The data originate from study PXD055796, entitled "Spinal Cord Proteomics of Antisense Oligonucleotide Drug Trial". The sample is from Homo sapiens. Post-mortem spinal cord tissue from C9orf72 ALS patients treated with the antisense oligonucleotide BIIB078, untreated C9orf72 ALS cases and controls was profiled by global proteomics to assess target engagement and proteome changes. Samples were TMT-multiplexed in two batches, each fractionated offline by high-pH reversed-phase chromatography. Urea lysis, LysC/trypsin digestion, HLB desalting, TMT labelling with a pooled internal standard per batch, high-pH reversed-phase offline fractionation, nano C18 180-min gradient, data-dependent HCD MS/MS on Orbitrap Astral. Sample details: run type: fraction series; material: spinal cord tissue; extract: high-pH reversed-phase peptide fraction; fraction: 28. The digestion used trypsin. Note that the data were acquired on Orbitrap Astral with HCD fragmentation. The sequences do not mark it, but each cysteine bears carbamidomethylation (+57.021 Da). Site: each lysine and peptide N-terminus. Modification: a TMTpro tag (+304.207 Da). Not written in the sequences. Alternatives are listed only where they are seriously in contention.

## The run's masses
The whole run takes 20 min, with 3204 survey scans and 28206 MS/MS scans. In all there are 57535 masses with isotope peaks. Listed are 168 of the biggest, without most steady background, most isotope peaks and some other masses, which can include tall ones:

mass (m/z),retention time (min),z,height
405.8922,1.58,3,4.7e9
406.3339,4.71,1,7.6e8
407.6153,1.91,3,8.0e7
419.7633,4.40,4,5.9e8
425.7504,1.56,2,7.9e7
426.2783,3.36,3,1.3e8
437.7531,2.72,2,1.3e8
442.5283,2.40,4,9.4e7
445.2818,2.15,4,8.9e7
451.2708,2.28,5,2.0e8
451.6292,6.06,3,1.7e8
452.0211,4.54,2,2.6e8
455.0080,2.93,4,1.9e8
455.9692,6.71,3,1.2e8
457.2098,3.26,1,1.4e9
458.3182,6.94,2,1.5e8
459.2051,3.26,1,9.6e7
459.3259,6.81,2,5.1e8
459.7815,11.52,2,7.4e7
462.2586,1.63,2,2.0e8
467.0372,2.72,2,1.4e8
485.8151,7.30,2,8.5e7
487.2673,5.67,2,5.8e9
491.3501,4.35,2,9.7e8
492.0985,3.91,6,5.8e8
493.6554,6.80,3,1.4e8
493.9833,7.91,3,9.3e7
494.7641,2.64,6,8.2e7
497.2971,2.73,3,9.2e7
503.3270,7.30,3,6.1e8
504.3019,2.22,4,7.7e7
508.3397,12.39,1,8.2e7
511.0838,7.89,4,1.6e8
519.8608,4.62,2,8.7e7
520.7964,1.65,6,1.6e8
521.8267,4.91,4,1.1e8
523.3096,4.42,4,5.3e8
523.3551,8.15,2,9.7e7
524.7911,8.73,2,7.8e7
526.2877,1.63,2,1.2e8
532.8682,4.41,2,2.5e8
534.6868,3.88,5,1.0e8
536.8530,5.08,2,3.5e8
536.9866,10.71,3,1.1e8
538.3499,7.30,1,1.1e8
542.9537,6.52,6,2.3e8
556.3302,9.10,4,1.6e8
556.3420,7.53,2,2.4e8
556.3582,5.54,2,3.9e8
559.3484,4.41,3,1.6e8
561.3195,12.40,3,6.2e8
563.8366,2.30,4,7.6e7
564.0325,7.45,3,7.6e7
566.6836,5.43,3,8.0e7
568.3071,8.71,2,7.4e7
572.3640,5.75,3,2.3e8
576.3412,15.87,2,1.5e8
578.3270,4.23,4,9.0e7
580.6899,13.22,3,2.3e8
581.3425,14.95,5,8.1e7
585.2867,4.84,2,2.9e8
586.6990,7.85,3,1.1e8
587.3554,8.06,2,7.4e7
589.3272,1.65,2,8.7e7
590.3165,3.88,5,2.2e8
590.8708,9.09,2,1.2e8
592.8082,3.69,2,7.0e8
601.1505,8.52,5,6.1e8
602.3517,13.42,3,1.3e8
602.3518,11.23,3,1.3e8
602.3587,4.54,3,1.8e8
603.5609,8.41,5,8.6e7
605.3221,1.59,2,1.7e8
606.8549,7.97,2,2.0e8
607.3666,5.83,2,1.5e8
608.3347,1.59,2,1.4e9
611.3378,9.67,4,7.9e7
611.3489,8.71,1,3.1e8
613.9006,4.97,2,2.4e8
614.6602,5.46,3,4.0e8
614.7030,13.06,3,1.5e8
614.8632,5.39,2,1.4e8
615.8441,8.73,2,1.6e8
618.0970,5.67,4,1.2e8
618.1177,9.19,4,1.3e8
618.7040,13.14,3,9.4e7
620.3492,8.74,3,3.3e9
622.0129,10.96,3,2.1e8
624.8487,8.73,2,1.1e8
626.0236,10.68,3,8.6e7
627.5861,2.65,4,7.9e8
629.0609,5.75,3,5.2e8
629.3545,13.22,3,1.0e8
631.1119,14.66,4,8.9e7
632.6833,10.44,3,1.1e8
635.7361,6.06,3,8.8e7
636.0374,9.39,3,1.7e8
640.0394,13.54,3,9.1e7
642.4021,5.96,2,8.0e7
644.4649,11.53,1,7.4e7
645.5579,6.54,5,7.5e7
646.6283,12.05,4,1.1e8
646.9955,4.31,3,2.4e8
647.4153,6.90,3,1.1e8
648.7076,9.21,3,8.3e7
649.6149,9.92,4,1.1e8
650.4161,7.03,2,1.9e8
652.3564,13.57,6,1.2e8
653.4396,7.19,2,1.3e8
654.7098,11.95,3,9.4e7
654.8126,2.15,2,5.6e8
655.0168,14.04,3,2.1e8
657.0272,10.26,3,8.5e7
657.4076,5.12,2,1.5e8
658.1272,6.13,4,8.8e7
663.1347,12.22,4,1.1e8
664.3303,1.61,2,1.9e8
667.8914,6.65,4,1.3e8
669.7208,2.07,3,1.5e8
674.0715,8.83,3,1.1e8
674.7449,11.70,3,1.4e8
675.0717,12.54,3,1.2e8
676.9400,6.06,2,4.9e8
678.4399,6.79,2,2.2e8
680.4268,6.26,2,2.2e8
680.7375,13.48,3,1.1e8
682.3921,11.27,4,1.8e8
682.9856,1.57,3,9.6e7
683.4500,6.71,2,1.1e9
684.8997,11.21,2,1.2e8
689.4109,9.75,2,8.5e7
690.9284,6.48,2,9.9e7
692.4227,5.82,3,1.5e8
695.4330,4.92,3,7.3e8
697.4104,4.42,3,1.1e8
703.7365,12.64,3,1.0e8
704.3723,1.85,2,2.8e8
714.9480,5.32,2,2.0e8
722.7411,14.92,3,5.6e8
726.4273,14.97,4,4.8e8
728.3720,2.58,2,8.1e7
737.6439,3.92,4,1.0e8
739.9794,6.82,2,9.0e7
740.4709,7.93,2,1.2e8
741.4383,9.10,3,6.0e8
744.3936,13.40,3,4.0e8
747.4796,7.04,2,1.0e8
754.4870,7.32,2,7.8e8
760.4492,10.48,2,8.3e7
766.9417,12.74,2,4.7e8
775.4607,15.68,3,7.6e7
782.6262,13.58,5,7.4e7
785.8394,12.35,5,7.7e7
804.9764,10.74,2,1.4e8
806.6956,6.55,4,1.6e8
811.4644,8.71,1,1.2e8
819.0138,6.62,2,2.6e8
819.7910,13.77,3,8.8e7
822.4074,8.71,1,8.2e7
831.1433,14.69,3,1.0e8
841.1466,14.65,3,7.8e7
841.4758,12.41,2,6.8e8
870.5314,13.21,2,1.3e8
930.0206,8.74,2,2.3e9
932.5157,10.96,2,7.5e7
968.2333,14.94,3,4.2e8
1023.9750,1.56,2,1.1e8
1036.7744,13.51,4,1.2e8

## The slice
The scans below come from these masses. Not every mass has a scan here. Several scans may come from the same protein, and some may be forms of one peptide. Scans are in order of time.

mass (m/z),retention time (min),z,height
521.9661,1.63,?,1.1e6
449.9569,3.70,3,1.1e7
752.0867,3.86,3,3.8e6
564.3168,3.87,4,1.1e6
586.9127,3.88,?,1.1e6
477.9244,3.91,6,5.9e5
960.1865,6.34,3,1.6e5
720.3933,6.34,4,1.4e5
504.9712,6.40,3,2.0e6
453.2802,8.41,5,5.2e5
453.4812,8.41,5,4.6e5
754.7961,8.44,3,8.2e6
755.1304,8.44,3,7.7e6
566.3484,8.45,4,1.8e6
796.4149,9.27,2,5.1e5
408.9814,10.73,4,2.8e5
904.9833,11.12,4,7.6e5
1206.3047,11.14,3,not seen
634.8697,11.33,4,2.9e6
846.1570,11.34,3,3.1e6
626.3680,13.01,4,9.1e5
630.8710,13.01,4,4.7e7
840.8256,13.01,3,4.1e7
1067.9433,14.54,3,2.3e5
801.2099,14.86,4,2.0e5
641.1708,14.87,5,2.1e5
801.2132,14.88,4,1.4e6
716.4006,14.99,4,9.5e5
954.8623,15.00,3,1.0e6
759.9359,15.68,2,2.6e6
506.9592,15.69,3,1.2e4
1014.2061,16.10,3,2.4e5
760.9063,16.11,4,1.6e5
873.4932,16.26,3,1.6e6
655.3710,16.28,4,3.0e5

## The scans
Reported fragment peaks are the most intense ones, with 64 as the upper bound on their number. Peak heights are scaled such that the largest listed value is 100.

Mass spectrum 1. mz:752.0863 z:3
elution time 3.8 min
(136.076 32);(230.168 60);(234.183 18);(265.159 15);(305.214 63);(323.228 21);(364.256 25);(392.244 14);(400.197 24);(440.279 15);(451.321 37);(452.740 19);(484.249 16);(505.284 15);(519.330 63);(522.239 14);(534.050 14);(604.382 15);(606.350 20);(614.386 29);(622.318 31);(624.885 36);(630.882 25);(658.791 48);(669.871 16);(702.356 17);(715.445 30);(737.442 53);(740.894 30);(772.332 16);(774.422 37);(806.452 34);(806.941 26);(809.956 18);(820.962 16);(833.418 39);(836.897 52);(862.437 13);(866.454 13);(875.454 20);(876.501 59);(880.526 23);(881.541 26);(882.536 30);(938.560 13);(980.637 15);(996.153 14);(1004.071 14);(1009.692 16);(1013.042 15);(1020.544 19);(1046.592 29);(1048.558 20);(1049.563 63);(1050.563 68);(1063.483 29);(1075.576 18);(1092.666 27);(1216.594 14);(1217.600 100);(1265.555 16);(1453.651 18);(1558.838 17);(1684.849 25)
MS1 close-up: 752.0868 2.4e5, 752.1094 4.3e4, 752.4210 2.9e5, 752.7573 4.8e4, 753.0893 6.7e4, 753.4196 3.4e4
Possible identities: {"SNVKPNMTCYK": "99%"}
Protein: Methylmalonate-semialdehyde/malonate-semialdehyde dehydrogenase [acylating], mitochondrial (ALDH6A1, Q02252)
Peak labels: 1217.600 [y7], 519.330 [b4++], 305.214 [whole tag], 774.422 [y3], 451.321 [y1], 624.885 [b6++], 136.076 [imm. Y], 614.386 [y2], 364.256 [a1], 875.454 [y4], 392.244 [b1]

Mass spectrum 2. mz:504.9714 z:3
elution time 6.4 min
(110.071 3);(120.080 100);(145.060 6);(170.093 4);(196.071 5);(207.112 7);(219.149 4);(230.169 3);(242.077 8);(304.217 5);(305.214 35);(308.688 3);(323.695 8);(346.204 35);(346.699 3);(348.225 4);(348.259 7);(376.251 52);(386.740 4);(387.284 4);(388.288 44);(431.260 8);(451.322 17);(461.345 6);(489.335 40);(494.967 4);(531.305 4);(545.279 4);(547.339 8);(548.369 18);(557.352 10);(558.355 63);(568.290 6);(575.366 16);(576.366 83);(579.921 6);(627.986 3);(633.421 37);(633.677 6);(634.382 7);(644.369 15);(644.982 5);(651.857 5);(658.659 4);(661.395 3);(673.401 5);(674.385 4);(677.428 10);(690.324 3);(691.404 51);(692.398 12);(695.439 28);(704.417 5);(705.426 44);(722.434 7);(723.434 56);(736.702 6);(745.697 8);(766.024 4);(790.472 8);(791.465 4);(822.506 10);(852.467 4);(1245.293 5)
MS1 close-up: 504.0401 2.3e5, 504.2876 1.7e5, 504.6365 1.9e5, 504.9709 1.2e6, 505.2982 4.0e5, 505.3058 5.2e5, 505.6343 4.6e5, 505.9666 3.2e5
Possible identities: {"AISFVGS[Dehydrated]NK": "85%"}
Protein: Methylmalonate-semialdehyde/malonate-semialdehyde dehydrogenase [acylating], mitochondrial (ALDH6A1, Q02252)
Peak labels: 120.080 [imm. F], 576.366 [b3], 558.355 [b3-H2O], 723.434 [b4], 376.251 [b1], 691.404 [y4], 705.426 [b4-H2O], 489.335 [b2], 305.214 [whole tag], 346.204 [y4++], 695.439 [a4], 548.369 [a3], 451.322 [y1], 822.506 [b5], 790.472 [y5], 634.382 [y3], 348.259 [a1], 461.345 [a2], 673.401 [y4-H2O], 308.688 [y3-H2O++]

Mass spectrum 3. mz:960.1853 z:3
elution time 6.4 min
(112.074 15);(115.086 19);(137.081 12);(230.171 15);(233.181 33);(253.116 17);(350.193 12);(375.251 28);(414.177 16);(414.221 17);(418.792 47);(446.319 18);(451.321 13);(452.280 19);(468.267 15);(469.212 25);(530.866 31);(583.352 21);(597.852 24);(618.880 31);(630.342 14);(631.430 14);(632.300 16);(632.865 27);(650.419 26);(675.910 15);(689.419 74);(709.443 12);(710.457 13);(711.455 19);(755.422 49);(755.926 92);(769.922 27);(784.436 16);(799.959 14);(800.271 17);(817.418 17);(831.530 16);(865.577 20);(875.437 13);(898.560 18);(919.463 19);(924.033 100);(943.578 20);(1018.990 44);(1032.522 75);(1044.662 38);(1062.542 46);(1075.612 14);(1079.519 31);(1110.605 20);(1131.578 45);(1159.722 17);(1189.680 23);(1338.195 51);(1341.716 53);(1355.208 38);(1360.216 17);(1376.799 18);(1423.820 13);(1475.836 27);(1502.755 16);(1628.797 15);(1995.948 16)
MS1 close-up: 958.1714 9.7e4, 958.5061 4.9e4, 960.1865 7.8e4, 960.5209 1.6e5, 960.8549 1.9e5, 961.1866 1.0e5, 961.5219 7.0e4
Possible identities: {"AGKPACALCPLVGGTSTGGPATAR": "90%"}
Protein: E3 ubiquitin-protein ligase TRIM56 (TRIM56, Q9BRZ2)
Peak labels: 924.033 [b12++], 689.419 [b8++], 1341.716 [y15], 1131.578 [y13], 632.865 [b7++], 865.577 [b3], 817.418 [y9]

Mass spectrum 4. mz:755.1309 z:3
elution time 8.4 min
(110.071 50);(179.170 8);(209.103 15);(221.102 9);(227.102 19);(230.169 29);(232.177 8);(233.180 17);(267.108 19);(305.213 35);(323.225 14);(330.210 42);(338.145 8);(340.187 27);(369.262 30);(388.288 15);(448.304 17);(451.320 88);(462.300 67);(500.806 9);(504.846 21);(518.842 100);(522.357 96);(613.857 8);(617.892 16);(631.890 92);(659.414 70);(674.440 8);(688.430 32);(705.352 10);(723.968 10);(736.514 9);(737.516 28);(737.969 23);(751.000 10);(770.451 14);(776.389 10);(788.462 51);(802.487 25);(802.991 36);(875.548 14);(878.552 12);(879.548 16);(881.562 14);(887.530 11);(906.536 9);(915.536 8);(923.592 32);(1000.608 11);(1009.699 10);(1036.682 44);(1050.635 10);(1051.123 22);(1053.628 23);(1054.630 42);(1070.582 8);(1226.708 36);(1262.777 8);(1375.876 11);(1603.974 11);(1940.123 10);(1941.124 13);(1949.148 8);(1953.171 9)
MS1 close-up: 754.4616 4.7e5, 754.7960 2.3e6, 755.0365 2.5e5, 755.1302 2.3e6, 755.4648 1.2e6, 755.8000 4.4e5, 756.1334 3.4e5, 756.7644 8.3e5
Possible identities: {"KWLPELVEHAK via the M+1 peak": "99%"}
Protein: Methylmalonate-semialdehyde/malonate-semialdehyde dehydrogenase [acylating], mitochondrial (ALDH6A1, Q02252)
Peak labels: 518.842 [b3++], 522.357 [y2], 631.890 [b5++], 451.320 [y1], 659.414 [y3], 462.300 [b2++], 788.462 [y4], 110.071 [imm. H], 1036.682 [b3], 330.210 [y3++], 802.991 [b8++ 13C], 1226.708 [y8], 305.213 [whole tag], 923.592 [b2], 688.430 [b6++], 369.262 [b1++], 737.516 [b1], 340.187 [LPE internal], 802.487 [b8++], 737.969 [b7++], 267.108 [EH internal], 227.102 [PE internal], 209.103 [HA internal], 770.451 [y4-H2O], 887.530 [y5], 1603.974 [b8], 1375.876 [b6], 1000.608 [y6], 705.352 [PELVEH internal], 500.806 [y6++], 906.536 [b10++], 613.857 [y8++], 338.145 [EHA internal], 1262.777 [b5]

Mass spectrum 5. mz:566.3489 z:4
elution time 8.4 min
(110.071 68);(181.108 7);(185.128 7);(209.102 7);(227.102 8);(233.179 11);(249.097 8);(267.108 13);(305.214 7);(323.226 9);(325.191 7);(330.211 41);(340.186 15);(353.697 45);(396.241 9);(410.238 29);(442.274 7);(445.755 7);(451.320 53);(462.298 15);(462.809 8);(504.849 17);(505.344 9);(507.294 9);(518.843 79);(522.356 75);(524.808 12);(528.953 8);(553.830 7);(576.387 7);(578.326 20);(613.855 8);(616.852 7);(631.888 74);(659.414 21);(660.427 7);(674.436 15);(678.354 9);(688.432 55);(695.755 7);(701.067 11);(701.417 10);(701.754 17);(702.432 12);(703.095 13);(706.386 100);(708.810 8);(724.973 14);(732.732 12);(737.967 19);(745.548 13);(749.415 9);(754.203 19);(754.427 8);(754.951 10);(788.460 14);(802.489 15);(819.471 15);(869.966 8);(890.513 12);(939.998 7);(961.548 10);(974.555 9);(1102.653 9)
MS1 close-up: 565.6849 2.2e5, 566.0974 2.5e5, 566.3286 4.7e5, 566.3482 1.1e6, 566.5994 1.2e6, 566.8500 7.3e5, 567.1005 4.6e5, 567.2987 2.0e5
Possible identities: {"KWLPELVEHAK": "99%"}
Protein: Methylmalonate-semialdehyde/malonate-semialdehyde dehydrogenase [acylating], mitochondrial (ALDH6A1, Q02252)
Peak labels: 518.843 [b3++], 522.356 [y2], 631.888 [b5++], 110.071 [imm. H], 688.432 [b6++], 451.320 [y1], 330.211 [y3++], 659.414 [y3], 737.967 [b7++], 462.298 [b2++], 802.489 [b8++], 340.186 [LPE internal], 788.460 [y4], 267.108 [EH internal], 249.097 [EH-H2O internal], 754.427 [y10-H2O++], 227.102 [PE internal], 613.855 [y8++], 305.214 [whole tag], 181.108 [HA-CO internal], 209.102 [HA internal]

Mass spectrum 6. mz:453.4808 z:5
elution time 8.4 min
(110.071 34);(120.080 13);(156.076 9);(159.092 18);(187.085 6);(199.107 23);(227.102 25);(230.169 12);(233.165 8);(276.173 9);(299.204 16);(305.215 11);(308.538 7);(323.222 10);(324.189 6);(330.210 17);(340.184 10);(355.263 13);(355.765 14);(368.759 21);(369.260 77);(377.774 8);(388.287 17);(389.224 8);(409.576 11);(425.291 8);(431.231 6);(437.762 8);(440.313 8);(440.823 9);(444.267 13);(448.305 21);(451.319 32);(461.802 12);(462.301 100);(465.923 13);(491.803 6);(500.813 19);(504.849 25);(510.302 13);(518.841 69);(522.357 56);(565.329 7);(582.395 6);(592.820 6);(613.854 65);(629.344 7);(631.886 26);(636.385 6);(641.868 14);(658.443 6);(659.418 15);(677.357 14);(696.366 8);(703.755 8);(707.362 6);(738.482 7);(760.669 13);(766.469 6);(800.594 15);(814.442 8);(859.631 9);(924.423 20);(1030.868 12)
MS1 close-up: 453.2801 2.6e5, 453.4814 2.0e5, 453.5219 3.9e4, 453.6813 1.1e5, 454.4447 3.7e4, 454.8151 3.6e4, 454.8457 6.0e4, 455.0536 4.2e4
Possible identities: {"KWLPELVEHAK via the M+1 peak": "99%"}
Protein: Methylmalonate-semialdehyde/malonate-semialdehyde dehydrogenase [acylating], mitochondrial (ALDH6A1, Q02252)
Peak labels: 462.301 [b2++], 369.260 [b1++], 518.841 [b3++], 613.854 [y8++], 522.357 [y2], 110.071 [imm. H], 451.319 [y1], 631.886 [b5++], 227.102 [PE internal], 199.107 [PE-CO internal], 500.813 [y6++], 159.092 [imm. W], 330.210 [y3++], 659.418 [y3], 444.267 [y5++], 305.215 [whole tag], 409.576 [y8+++], 340.184 [LPE internal], 565.329 [y7++], 491.803 [y6-H2O++]

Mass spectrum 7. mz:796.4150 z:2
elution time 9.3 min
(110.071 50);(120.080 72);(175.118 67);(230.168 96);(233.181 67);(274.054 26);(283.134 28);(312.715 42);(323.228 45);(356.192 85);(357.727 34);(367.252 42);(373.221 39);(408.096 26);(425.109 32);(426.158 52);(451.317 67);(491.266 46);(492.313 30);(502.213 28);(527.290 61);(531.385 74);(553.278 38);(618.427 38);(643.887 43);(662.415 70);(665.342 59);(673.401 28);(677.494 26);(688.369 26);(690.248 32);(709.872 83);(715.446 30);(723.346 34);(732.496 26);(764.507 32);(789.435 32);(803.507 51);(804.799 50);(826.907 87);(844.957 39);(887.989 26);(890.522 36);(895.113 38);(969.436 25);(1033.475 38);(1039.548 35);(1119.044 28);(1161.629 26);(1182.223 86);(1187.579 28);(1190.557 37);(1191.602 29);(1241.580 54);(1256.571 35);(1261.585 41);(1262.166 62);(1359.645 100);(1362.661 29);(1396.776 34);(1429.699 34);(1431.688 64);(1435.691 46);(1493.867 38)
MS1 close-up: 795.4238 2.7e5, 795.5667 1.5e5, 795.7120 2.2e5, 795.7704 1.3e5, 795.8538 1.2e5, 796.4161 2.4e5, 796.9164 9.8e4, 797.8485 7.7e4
Possible identities: {"PIFYCSFPTR": "55%"}
Protein: E3 ubiquitin-protein ligase TRIM56 (TRIM56, Q9BRZ2), if the peptide is right
Peak labels: 356.192 [y3-NH3], 120.080 [imm. F], 662.415 [b3], 175.118 [y1], 373.221 [y3], 1190.557 [y9]

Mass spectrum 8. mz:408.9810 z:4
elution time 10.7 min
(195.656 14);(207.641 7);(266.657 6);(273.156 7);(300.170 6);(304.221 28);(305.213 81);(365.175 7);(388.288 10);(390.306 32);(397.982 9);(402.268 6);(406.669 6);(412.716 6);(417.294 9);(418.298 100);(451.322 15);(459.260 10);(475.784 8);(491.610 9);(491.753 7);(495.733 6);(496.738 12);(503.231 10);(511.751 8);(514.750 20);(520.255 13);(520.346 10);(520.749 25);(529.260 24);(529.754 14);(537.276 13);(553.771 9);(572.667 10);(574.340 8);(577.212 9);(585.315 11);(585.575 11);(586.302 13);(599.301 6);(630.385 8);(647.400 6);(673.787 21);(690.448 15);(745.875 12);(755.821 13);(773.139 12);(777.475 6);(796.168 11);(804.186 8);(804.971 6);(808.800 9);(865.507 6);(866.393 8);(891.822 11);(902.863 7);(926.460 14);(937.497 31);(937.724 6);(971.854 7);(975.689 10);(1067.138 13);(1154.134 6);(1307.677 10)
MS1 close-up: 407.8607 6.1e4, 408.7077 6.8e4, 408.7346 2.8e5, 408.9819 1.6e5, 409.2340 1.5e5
Possible identities: unidentified

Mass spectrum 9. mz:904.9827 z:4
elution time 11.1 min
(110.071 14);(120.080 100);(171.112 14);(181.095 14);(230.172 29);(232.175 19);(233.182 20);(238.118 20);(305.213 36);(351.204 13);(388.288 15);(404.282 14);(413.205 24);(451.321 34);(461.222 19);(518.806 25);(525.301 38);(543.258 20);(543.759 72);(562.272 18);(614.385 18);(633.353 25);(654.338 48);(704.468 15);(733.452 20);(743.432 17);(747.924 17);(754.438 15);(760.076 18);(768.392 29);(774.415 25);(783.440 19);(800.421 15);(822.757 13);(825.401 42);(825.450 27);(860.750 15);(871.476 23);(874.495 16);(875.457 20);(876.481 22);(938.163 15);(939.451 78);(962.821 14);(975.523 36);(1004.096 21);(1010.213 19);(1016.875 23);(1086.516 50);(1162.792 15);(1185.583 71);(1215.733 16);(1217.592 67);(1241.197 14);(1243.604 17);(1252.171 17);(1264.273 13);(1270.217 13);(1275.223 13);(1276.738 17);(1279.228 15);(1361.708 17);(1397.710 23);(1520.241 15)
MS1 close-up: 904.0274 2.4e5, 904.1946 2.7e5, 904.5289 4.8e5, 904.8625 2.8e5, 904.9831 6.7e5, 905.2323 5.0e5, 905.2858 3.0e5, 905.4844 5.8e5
Possible identities: {"GYENGNFVGPTIISNVKPNMTCYK via the M+1 peak": "99%"}
Protein: Methylmalonate-semialdehyde/malonate-semialdehyde dehydrogenase [acylating], mitochondrial (ALDH6A1, Q02252)
Peak labels: 120.080 [imm. F], 939.451 [b6], 1185.583 [b8], 1217.592 [y7], 1086.516 [b7], 654.338 [b3], 825.401 [b5], 525.301 [b2], 975.523 [y11++], 305.213 [whole tag], 451.321 [y1], 768.392 [b4], 825.450 [y8++], 774.415 [y3], 733.452 [SNVK internal], 875.457 [y4], 614.385 [y2]

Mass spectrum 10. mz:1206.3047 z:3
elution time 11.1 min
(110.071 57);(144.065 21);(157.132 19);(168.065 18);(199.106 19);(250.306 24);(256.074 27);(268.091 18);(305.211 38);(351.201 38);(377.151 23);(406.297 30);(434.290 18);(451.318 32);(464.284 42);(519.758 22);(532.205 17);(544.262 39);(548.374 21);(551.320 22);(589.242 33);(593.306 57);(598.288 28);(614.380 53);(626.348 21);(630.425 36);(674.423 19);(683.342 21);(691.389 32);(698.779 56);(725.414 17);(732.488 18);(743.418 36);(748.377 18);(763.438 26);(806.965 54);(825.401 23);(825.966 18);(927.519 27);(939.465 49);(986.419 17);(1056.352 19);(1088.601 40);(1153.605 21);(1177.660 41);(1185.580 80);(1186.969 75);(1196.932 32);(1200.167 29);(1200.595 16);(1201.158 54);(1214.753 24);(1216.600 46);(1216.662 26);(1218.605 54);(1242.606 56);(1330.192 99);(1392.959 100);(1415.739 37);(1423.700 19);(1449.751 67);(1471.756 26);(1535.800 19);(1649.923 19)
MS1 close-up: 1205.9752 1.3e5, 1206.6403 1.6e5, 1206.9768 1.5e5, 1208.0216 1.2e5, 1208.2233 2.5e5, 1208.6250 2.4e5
Possible identities: {"GYENGNFVGPTIISNVKPNMTCYK via the M+1 peak": "65%", "GYENGNFVGPTIISNVKPN[Deamidated]MTCYK": "10%", "GYENGNFVGPTIISN[Deamidated]VKPNMTCYK": "5%"}
Protein: Methylmalonate-semialdehyde/malonate-semialdehyde dehydrogenase [acylating], mitochondrial (ALDH6A1, Q02252), if the peptide is right
Peak labels (best match): 1185.580 [b8], 1242.606 [b9], 614.380 [y2], 1088.601 [y13++], 305.211 [whole tag], 1415.739 [y20-H2O++], 451.318 [y1], 1200.167 [b17++], 825.401 [b5], 626.348 [a3], 1649.923 [y8], 1535.800 [b12-H2O], 1423.700 [b11-NH3], 434.290 [y1-NH3]

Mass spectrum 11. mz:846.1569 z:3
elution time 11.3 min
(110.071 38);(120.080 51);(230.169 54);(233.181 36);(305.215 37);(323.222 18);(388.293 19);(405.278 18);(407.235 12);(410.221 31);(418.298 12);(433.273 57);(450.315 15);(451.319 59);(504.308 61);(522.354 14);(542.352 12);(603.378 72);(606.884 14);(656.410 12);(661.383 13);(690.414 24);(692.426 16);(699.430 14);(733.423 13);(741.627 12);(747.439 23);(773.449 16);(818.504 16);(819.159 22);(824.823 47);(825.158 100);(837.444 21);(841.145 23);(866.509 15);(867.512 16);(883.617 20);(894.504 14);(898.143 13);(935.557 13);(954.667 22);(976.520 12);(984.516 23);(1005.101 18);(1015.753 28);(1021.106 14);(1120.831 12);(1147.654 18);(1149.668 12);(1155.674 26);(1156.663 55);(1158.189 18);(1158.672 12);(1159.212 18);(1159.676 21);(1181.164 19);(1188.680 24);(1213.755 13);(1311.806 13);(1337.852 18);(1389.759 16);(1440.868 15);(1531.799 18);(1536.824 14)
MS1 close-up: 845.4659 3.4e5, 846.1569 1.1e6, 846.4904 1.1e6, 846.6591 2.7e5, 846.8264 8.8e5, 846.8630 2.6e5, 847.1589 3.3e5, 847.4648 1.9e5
Possible identities: {"QAVSM[Oxidation]FLGAVEEAKK": "99%"}
Protein: Alpha-aminoadipic semialdehyde dehydrogenase (ALDH7A1, P49419)
Peak labels: 825.158 [precursor-CH4SO+++ 13C], 603.378 [b3], 504.308 [b2], 451.319 [y1], 433.273 [b1], 120.080 [imm. F], 824.823 [precursor-CH4SO+++], 305.215 [whole tag], 690.414 [b4], 984.516 [b6], 954.667 [y3], 837.444 [b5], 883.617 [y2], 405.278 [a1], 773.449 [b5-CH4SO], 606.884 [y5++], 1311.806 [y6], 656.410 [y6++], 542.352 [y4++]

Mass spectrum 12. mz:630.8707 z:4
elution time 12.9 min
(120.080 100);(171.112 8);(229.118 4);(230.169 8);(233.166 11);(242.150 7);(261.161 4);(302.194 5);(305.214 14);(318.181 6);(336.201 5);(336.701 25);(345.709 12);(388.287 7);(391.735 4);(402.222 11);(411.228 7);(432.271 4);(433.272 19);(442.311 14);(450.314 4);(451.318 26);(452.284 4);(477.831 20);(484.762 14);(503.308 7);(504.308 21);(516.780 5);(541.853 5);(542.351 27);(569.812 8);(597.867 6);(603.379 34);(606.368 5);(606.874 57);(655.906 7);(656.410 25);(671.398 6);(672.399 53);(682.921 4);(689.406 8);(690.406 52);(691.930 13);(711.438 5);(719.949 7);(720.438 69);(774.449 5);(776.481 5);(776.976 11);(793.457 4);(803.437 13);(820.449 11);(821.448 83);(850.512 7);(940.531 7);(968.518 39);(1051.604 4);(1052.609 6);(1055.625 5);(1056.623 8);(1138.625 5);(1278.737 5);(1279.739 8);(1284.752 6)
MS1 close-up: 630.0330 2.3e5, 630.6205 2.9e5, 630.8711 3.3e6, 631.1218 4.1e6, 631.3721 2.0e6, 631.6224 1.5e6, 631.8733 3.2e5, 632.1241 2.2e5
Relative to scan 11, this peptide measures about 16.00 Da lighter. The peaks in common include scan 11's b1, b2, b3, b4, y1, y4++, y5++ and y6++. Shifted by that mass: scan 11's b5 to 821.448, b6 to 968.518.
Possible identities: {"QAVSMFLGAVEEAKK": "99%"}
Protein: Alpha-aminoadipic semialdehyde dehydrogenase (ALDH7A1, P49419)
Peak labels: 120.080 [imm. F], 821.448 [b5], 720.438 [y8++], 606.874 [y5++], 672.399 [b4-H2O], 690.406 [b4], 968.518 [b6], 603.379 [b3], 542.351 [y4++], 451.318 [y1], 656.410 [y6++], 504.308 [b2], 477.831 [y3++], 433.272 [b1], 442.311 [y2++], 305.214 [whole tag], 691.930 [y7++], 803.437 [b5-H2O], 233.166 [FL-CO internal], 776.976 [y9++], 171.112 [AV internal], 242.150 [LGA internal], 850.512 [y10++], 318.181 [FLG internal], 597.867 [y5-H2O++], 711.438 [y8-H2O++], 1138.625 [b8], 229.118 [VE internal], 261.161 [FL internal], 682.921 [y7-H2O++], 793.457 [a5]

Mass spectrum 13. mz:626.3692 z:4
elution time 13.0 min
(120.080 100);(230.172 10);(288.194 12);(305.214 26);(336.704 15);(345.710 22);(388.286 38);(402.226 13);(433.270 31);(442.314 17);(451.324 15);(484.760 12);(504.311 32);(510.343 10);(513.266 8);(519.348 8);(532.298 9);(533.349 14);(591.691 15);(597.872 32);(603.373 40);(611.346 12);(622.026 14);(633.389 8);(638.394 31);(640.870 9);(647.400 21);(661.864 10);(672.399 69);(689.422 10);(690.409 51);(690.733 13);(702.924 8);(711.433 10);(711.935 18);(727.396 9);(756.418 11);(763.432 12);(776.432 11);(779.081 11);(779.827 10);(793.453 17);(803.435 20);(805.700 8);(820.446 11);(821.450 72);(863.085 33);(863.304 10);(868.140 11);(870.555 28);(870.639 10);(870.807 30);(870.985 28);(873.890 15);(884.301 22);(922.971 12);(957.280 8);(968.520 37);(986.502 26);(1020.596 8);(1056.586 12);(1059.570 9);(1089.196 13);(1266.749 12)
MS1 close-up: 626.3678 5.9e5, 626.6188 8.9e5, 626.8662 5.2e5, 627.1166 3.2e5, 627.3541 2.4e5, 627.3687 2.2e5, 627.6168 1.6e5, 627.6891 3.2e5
Compared with scan 12, this peptide measures about 18.01 Da lighter. Recurring here: scan 12's b1, b2, b3, b4, b5, b6, y1 and y2++. Moved by the same mass, divided by the ion's charge: that scan's y4++ to 533.349, y5++ to 597.872, y6++ to 647.400, y8++ to 711.433.
Possible identities: {"QAVSMFLGAVEE[Dehydrated]AKK": "75%", "QAVSMFLGAVE[Dehydrated]EAKK": "10%"}
Protein: Alpha-aminoadipic semialdehyde dehydrogenase (ALDH7A1, P49419)
Peak labels (best match): 120.080 [imm. F], 821.450 [b5], 672.399 [b4-H2O], 690.409 [b4], 603.373 [b3], 968.520 [b6], 504.311 [b2], 597.872 [y5++], 433.270 [b1], 638.394 [y6-H2O++], 305.214 [whole tag], 647.400 [y6++], 803.435 [b5-H2O], 793.453 [a5], 442.314 [y2++], 451.324 [y1], 533.349 [y4++], 690.733 [y14+++], 711.433 [y8++], 702.924 [y8-NH3++]

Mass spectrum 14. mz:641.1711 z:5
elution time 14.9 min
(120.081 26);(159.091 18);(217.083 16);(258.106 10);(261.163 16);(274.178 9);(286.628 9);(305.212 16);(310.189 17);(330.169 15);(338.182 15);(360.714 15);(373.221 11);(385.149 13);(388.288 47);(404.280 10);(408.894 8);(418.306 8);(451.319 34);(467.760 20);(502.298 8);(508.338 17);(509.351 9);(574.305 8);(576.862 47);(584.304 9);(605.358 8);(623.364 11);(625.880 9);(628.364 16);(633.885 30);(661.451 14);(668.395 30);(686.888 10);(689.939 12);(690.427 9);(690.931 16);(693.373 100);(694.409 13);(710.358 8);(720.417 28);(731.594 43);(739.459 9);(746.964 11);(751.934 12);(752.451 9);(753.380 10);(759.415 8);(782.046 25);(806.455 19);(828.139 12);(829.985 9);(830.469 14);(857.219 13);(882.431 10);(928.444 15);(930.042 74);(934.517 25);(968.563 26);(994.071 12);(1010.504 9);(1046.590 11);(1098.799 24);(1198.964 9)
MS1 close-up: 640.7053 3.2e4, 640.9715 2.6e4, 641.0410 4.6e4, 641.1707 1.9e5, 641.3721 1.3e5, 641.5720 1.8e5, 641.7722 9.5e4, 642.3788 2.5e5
Possible identities: {"ETTGIQIWSEIFLINKPDGK": "99%"}
Protein: Atlastin-1 (ATL1, Q8WXF7)
Peak labels: 693.373 [b4], 576.862 [y5++], 451.319 [y1], 633.885 [y6++], 720.417 [y4], 120.081 [imm. F], 934.517 [b6], 806.455 [b5], 159.091 [imm. W], 508.338 [y2], 305.212 [whole tag], 360.714 [y4++], 623.364 [y3], 746.964 [y8++], 690.427 [y7++], 605.358 [y3-H2O]

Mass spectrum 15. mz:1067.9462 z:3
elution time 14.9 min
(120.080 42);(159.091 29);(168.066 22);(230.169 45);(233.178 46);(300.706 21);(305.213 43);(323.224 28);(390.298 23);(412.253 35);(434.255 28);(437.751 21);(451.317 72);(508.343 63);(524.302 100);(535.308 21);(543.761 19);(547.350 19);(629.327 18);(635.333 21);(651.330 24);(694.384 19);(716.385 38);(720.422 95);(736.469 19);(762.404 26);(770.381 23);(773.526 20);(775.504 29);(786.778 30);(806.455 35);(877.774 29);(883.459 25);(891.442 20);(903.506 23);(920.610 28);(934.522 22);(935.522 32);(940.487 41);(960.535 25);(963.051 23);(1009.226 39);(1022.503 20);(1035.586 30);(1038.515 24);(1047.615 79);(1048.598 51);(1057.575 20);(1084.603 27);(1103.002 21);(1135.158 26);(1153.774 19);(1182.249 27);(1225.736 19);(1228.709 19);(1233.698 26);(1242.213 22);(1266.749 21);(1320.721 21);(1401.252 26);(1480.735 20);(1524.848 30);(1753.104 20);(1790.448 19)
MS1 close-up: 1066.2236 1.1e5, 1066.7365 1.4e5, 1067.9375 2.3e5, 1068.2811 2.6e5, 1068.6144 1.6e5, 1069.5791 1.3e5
Same neutral mass as scan 14, in a different charge state and at about the same time. Recurring here: scan 14's b5, b6, y1, y2 and y4.
Possible identities: {"ETTGIQIWSEIFLINKPDGK": "99%"}
Protein: Atlastin-1 (ATL1, Q8WXF7)
Peak labels: 720.422 [y4], 1047.615 [b7], 451.317 [y1], 508.343 [y2], 305.213 [whole tag], 120.080 [imm. F], 806.455 [b5], 159.091 [imm. W], 434.255 [b1], 1233.698 [b8], 934.522 [b6], 1320.721 [b9], 535.308 [b2], 1266.749 [y6], 773.526 [LINK internal], 1753.104 [y10]

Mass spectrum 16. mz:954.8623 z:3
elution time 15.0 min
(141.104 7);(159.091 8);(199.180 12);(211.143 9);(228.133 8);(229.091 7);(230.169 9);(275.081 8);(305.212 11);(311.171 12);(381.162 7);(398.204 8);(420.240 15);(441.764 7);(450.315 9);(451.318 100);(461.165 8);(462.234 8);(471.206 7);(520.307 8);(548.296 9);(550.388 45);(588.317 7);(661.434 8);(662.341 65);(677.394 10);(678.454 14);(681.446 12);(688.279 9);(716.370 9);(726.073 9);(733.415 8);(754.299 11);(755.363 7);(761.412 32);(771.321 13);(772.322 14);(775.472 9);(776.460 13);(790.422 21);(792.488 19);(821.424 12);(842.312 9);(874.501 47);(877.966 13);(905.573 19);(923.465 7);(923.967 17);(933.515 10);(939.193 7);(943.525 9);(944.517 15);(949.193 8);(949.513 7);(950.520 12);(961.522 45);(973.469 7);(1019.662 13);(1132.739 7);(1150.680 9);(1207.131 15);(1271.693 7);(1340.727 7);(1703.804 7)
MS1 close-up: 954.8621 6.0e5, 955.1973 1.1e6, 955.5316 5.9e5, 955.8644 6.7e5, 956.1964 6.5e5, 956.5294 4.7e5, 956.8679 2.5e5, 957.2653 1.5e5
Possible identities: {"DQNVLSPVNCWNLLLNQVK": "99%"}
Protein: SLIT-ROBO Rho GTPase-activating protein 2 (SRGAP2, O75044) (or a close relative)
Peak labels: 451.318 [y1], 662.341 [b3], 874.501 [b5], 961.522 [b6], 550.388 [y2], 761.412 [b4], 792.488 [y4], 905.573 [y5], 420.240 [b1], 678.454 [y3], 771.321 [PVNCWN internal], 311.171 [PVN internal], 305.212 [whole tag], 943.525 [b6-H2O], 548.296 [b2], 775.472 [y4-NH3], 228.133 [NL internal], 398.204 [SPVN internal], 520.307 [a2], 159.091 [imm. W], 275.081 [NC internal], 949.193 [precursor-NH3+++], 733.415 [a4], 1271.693 [b9]

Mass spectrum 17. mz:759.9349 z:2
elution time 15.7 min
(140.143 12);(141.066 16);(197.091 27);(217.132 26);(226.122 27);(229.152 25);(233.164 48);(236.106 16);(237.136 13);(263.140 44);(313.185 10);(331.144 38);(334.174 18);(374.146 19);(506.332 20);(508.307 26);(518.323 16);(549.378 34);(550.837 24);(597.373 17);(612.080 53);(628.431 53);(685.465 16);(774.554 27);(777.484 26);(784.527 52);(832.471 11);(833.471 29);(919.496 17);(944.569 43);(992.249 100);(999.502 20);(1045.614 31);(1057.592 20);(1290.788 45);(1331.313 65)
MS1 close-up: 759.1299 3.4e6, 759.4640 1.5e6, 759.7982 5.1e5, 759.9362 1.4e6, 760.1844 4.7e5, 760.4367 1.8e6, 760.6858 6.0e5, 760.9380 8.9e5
Possible identities: {"LPLGVCAGIAPF": "99%"}
Protein: Methylmalonate-semialdehyde/malonate-semialdehyde dehydrogenase [acylating], mitochondrial (ALDH6A1, Q02252)
Peak labels: 628.431 [b3], 784.527 [b5], 263.140 [y2], 944.569 [b6], 331.144 [VCA internal], 334.174 [y3], 685.465 [b4]

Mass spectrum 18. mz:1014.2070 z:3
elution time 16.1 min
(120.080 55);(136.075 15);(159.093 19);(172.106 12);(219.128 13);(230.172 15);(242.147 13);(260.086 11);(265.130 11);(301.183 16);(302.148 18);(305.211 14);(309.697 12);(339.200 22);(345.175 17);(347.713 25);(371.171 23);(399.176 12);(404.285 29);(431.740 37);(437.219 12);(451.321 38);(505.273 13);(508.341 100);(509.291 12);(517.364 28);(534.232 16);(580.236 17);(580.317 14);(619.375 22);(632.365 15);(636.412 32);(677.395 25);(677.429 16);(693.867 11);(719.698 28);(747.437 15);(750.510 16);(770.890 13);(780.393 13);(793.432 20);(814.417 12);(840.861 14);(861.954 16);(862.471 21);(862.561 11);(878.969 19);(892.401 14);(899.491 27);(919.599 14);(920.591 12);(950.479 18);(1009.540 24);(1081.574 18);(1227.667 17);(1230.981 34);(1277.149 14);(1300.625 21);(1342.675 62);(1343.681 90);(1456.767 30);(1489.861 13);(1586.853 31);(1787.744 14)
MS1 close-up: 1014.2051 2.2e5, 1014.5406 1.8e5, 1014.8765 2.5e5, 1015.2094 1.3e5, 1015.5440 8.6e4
Possible identities: {"VLCQGFAFDIPGFYDSGLLQGK": "99%"}
Protein: Ribosyldihydronicotinamide dehydrogenase [quinone] (NQO2, P16083)
Peak labels: 508.341 [y2], 1343.681 [b9 13C], 1342.675 [b9], 120.080 [imm. F], 451.321 [y1], 636.412 [y3], 404.285 [b1], 517.364 [b2], 677.395 [b3], 1009.540 [b6], 619.375 [y3-NH3], 862.471 [b5], 793.432 [y12++], 1081.574 [y17-NH3++], 302.148 [PGF internal], 1227.667 [b8], 580.236 [PGFYD internal], 136.075 [imm. Y], 305.211 [whole tag], 919.599 [y6], 862.561 [y5], 260.086 [DSG internal]

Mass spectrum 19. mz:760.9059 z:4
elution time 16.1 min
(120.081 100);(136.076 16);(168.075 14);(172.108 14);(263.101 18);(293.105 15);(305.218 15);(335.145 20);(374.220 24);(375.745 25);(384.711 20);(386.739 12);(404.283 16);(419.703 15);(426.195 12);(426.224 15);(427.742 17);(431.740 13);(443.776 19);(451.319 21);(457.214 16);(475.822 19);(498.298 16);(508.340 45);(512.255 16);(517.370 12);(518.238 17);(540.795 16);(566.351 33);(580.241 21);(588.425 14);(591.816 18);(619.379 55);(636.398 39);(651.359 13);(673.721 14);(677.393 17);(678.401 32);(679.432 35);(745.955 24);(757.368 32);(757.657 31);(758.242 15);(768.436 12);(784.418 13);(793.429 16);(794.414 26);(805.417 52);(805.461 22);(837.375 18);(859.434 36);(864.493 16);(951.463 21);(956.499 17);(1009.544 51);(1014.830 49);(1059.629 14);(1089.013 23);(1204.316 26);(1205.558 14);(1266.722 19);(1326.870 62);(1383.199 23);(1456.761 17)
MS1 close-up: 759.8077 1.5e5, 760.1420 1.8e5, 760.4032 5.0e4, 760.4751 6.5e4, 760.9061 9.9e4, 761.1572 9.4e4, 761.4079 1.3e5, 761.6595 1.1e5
Same neutral mass as scan 18, in a different charge state and at about the same time. Recurring here: that scan's b1, b2, b3, b6, y1, y2, y3 and y12++.
Possible identities: {"VLCQGFAFDIPGFYDSGLLQGK": "90%"}
Protein: Ribosyldihydronicotinamide dehydrogenase [quinone] (NQO2, P16083)
Peak labels: 120.081 [imm. F], 1009.544 [b6], 508.340 [y2], 636.398 [y3], 805.461 [b4], 580.241 [PGFYD internal], 451.319 [y1], 677.393 [b3], 793.429 [y12++], 136.076 [imm. Y], 404.283 [b1], 784.418 [y12-H2O++], 517.370 [b2]

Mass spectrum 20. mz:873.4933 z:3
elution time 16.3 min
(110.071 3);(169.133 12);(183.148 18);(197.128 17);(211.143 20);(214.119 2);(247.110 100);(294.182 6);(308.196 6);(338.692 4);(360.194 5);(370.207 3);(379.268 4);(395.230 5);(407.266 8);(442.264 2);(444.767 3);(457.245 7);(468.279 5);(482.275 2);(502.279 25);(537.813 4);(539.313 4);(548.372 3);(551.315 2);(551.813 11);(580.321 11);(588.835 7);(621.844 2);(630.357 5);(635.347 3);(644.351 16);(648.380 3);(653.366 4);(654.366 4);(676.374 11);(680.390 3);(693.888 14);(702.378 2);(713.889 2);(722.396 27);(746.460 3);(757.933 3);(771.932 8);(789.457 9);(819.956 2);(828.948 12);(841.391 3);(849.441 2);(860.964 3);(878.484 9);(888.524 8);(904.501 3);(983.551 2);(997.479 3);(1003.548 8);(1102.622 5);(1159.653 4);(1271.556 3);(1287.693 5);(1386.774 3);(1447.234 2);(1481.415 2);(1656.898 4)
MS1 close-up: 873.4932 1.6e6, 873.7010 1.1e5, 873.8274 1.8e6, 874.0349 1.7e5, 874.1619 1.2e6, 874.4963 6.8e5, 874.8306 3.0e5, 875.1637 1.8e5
Possible identities: {"YAHLVDVGQVGVNVPIPVPLPM": "99%"}
Protein: Methylmalonate-semialdehyde/malonate-semialdehyde dehydrogenase [acylating], mitochondrial (ALDH6A1, Q02252)
Peak labels: 247.110 [y2], 722.396 [b11++], 502.279 [b6++], 211.143 [PI internal], 183.148 [PI-CO internal], 197.128 [VP internal], 644.351 [b9++], 693.888 [b10++], 828.948 [b13++], 169.133 [VP-CO internal], 676.374 [b3], 551.813 [b7++], 580.321 [b8++], 789.457 [b4], 878.484 [b14++], 888.524 [b5], 407.266 [VPIP internal], 771.932 [b12++], 1003.548 [b6], 457.245 [y4], 294.182 [PVP internal], 308.196 [PIP internal], 360.194 [y3], 1287.693 [b9], 468.279 [b1], 395.230 [b4++], 1102.622 [b7], 539.313 [b2], 653.366 [y6], 338.692 [b3++], 1159.653 [b8], 1656.898 [b13], 444.767 [b5++], 1386.774 [b10], 110.071 [imm. H], 370.207 [VGVN internal], 648.380 [a3], 635.347 [b9-H2O++], 214.119 [VN internal], 819.956 [b13-H2O++], 983.551 [b16++], 713.889 [b11-NH3++]

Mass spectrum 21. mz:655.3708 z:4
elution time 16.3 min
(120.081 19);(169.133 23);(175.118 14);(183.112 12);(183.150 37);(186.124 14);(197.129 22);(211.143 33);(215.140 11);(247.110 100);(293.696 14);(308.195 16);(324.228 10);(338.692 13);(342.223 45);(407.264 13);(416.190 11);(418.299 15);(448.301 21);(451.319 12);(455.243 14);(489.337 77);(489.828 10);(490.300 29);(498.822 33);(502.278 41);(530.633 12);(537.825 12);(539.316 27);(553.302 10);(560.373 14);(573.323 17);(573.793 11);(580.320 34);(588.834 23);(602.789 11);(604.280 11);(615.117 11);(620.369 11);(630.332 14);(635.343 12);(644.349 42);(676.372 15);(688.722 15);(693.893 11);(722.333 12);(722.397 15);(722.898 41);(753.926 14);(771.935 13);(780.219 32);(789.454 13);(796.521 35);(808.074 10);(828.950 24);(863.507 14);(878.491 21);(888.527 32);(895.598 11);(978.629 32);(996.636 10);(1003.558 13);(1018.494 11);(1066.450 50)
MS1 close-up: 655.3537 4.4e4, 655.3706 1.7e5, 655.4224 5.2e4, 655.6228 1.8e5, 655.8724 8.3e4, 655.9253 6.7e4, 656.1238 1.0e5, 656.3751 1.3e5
Same neutral mass as scan 20, at another charge and at about the same time. The peaks in common include that scan's b8++, b9++, b10++, b11++, b12++, b13++, b14++ and y2.
Possible identities: {"YAHLVDVGQVGVNVPIPVPLPM": "99%"}
Protein: Methylmalonate-semialdehyde/malonate-semialdehyde dehydrogenase [acylating], mitochondrial (ALDH6A1, Q02252)
Peak labels: 247.110 [y2], 644.349 [b9++], 502.278 [b6++], 580.320 [b8++], 888.527 [b5], 539.316 [b2], 828.950 [b13++], 878.491 [b14++], 308.195 [PIP internal], 722.397 [b11++], 676.372 [b3], 863.507 [y8], 407.264 [VPIP internal], 771.935 [b12++], 1003.558 [b6], 789.454 [b4], 338.692 [b3++], 635.343 [b9-H2O++], 693.893 [b10++]

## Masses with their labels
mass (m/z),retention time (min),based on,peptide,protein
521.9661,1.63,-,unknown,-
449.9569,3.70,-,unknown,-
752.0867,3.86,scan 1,SNVKPNMTCYK,ALDH6A1
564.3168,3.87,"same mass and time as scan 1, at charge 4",SNVKPNMTCYK,ALDH6A1
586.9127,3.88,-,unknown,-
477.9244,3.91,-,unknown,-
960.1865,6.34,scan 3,AGKPACALCPLVGGTSTGGPATAR,TRIM56
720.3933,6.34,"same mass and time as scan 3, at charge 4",AGKPACALCPLVGGTSTGGPATAR,TRIM56
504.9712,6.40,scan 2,AISFVGS[Dehydrated]NK,ALDH6A1
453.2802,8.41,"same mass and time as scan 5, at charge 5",KWLPELVEHAK,ALDH6A1
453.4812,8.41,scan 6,KWLPELVEHAK via the M+1 peak,ALDH6A1
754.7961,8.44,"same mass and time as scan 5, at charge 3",KWLPELVEHAK,ALDH6A1
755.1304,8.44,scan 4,KWLPELVEHAK via the M+1 peak,ALDH6A1
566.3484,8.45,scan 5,KWLPELVEHAK,ALDH6A1
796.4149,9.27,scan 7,PIFYCSFPTR (uncertain),"TRIM56, if the peptide is right"
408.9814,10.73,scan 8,unknown,-
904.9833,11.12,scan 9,GYENGNFVGPTIISNVKPNMTCYK via the M+1 peak,ALDH6A1
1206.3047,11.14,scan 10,GYENGNFVGPTIISNVKPNMTCYK via the M+1 peak (uncertain),"ALDH6A1, if the peptide is right"
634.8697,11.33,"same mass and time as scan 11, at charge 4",QAVSM[Oxidation]FLGAVEEAKK,ALDH7A1
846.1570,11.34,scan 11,QAVSM[Oxidation]FLGAVEEAKK,ALDH7A1
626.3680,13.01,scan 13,QAVSMFLGAVEE[Dehydrated]AKK (site uncertain),ALDH7A1
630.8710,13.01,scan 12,QAVSMFLGAVEEAKK,ALDH7A1
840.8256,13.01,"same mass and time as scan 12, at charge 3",QAVSMFLGAVEEAKK,ALDH7A1
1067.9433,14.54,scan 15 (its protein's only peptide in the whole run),ETTGIQIWSEIFLINKPDGK,ATL1 (rests on one peptide)
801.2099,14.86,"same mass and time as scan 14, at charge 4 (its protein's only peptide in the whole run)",ETTGIQIWSEIFLINKPDGK,ATL1 (rests on one peptide)
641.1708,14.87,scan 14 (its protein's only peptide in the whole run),ETTGIQIWSEIFLINKPDGK,ATL1 (rests on one peptide)
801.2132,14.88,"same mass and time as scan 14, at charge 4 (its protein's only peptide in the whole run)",ETTGIQIWSEIFLINKPDGK,ATL1 (rests on one peptide)
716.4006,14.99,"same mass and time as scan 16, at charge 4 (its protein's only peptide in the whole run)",DQNVLSPVNCWNLLLNQVK,SRGAP2 (or a close relative) (rests on one peptide)
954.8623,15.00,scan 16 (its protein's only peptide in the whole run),DQNVLSPVNCWNLLLNQVK,SRGAP2 (or a close relative) (rests on one peptide)
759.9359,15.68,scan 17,LPLGVCAGIAPF,ALDH6A1
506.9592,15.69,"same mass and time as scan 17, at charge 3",LPLGVCAGIAPF,ALDH6A1
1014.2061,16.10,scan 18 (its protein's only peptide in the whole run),VLCQGFAFDIPGFYDSGLLQGK,NQO2 (rests on one peptide)
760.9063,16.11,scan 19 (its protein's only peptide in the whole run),VLCQGFAFDIPGFYDSGLLQGK,NQO2 (rests on one peptide)
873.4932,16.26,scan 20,YAHLVDVGQVGVNVPIPVPLPM,ALDH6A1
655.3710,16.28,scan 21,YAHLVDVGQVGVNVPIPVPLPM,ALDH6A1

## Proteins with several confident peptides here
- Scans 1, 2, 4, 5, 6, 9, 17, 20 and 21: 6 peptides of Methylmalonate-semialdehyde/malonate-semialdehyde dehydrogenase [acylating], mitochondrial (ALDH6A1, Q02252). These scans cover residues 174-185, 256-264, 331-341, 392-415 and 460-481 of its 535 residues. Scan 10 may belong here too.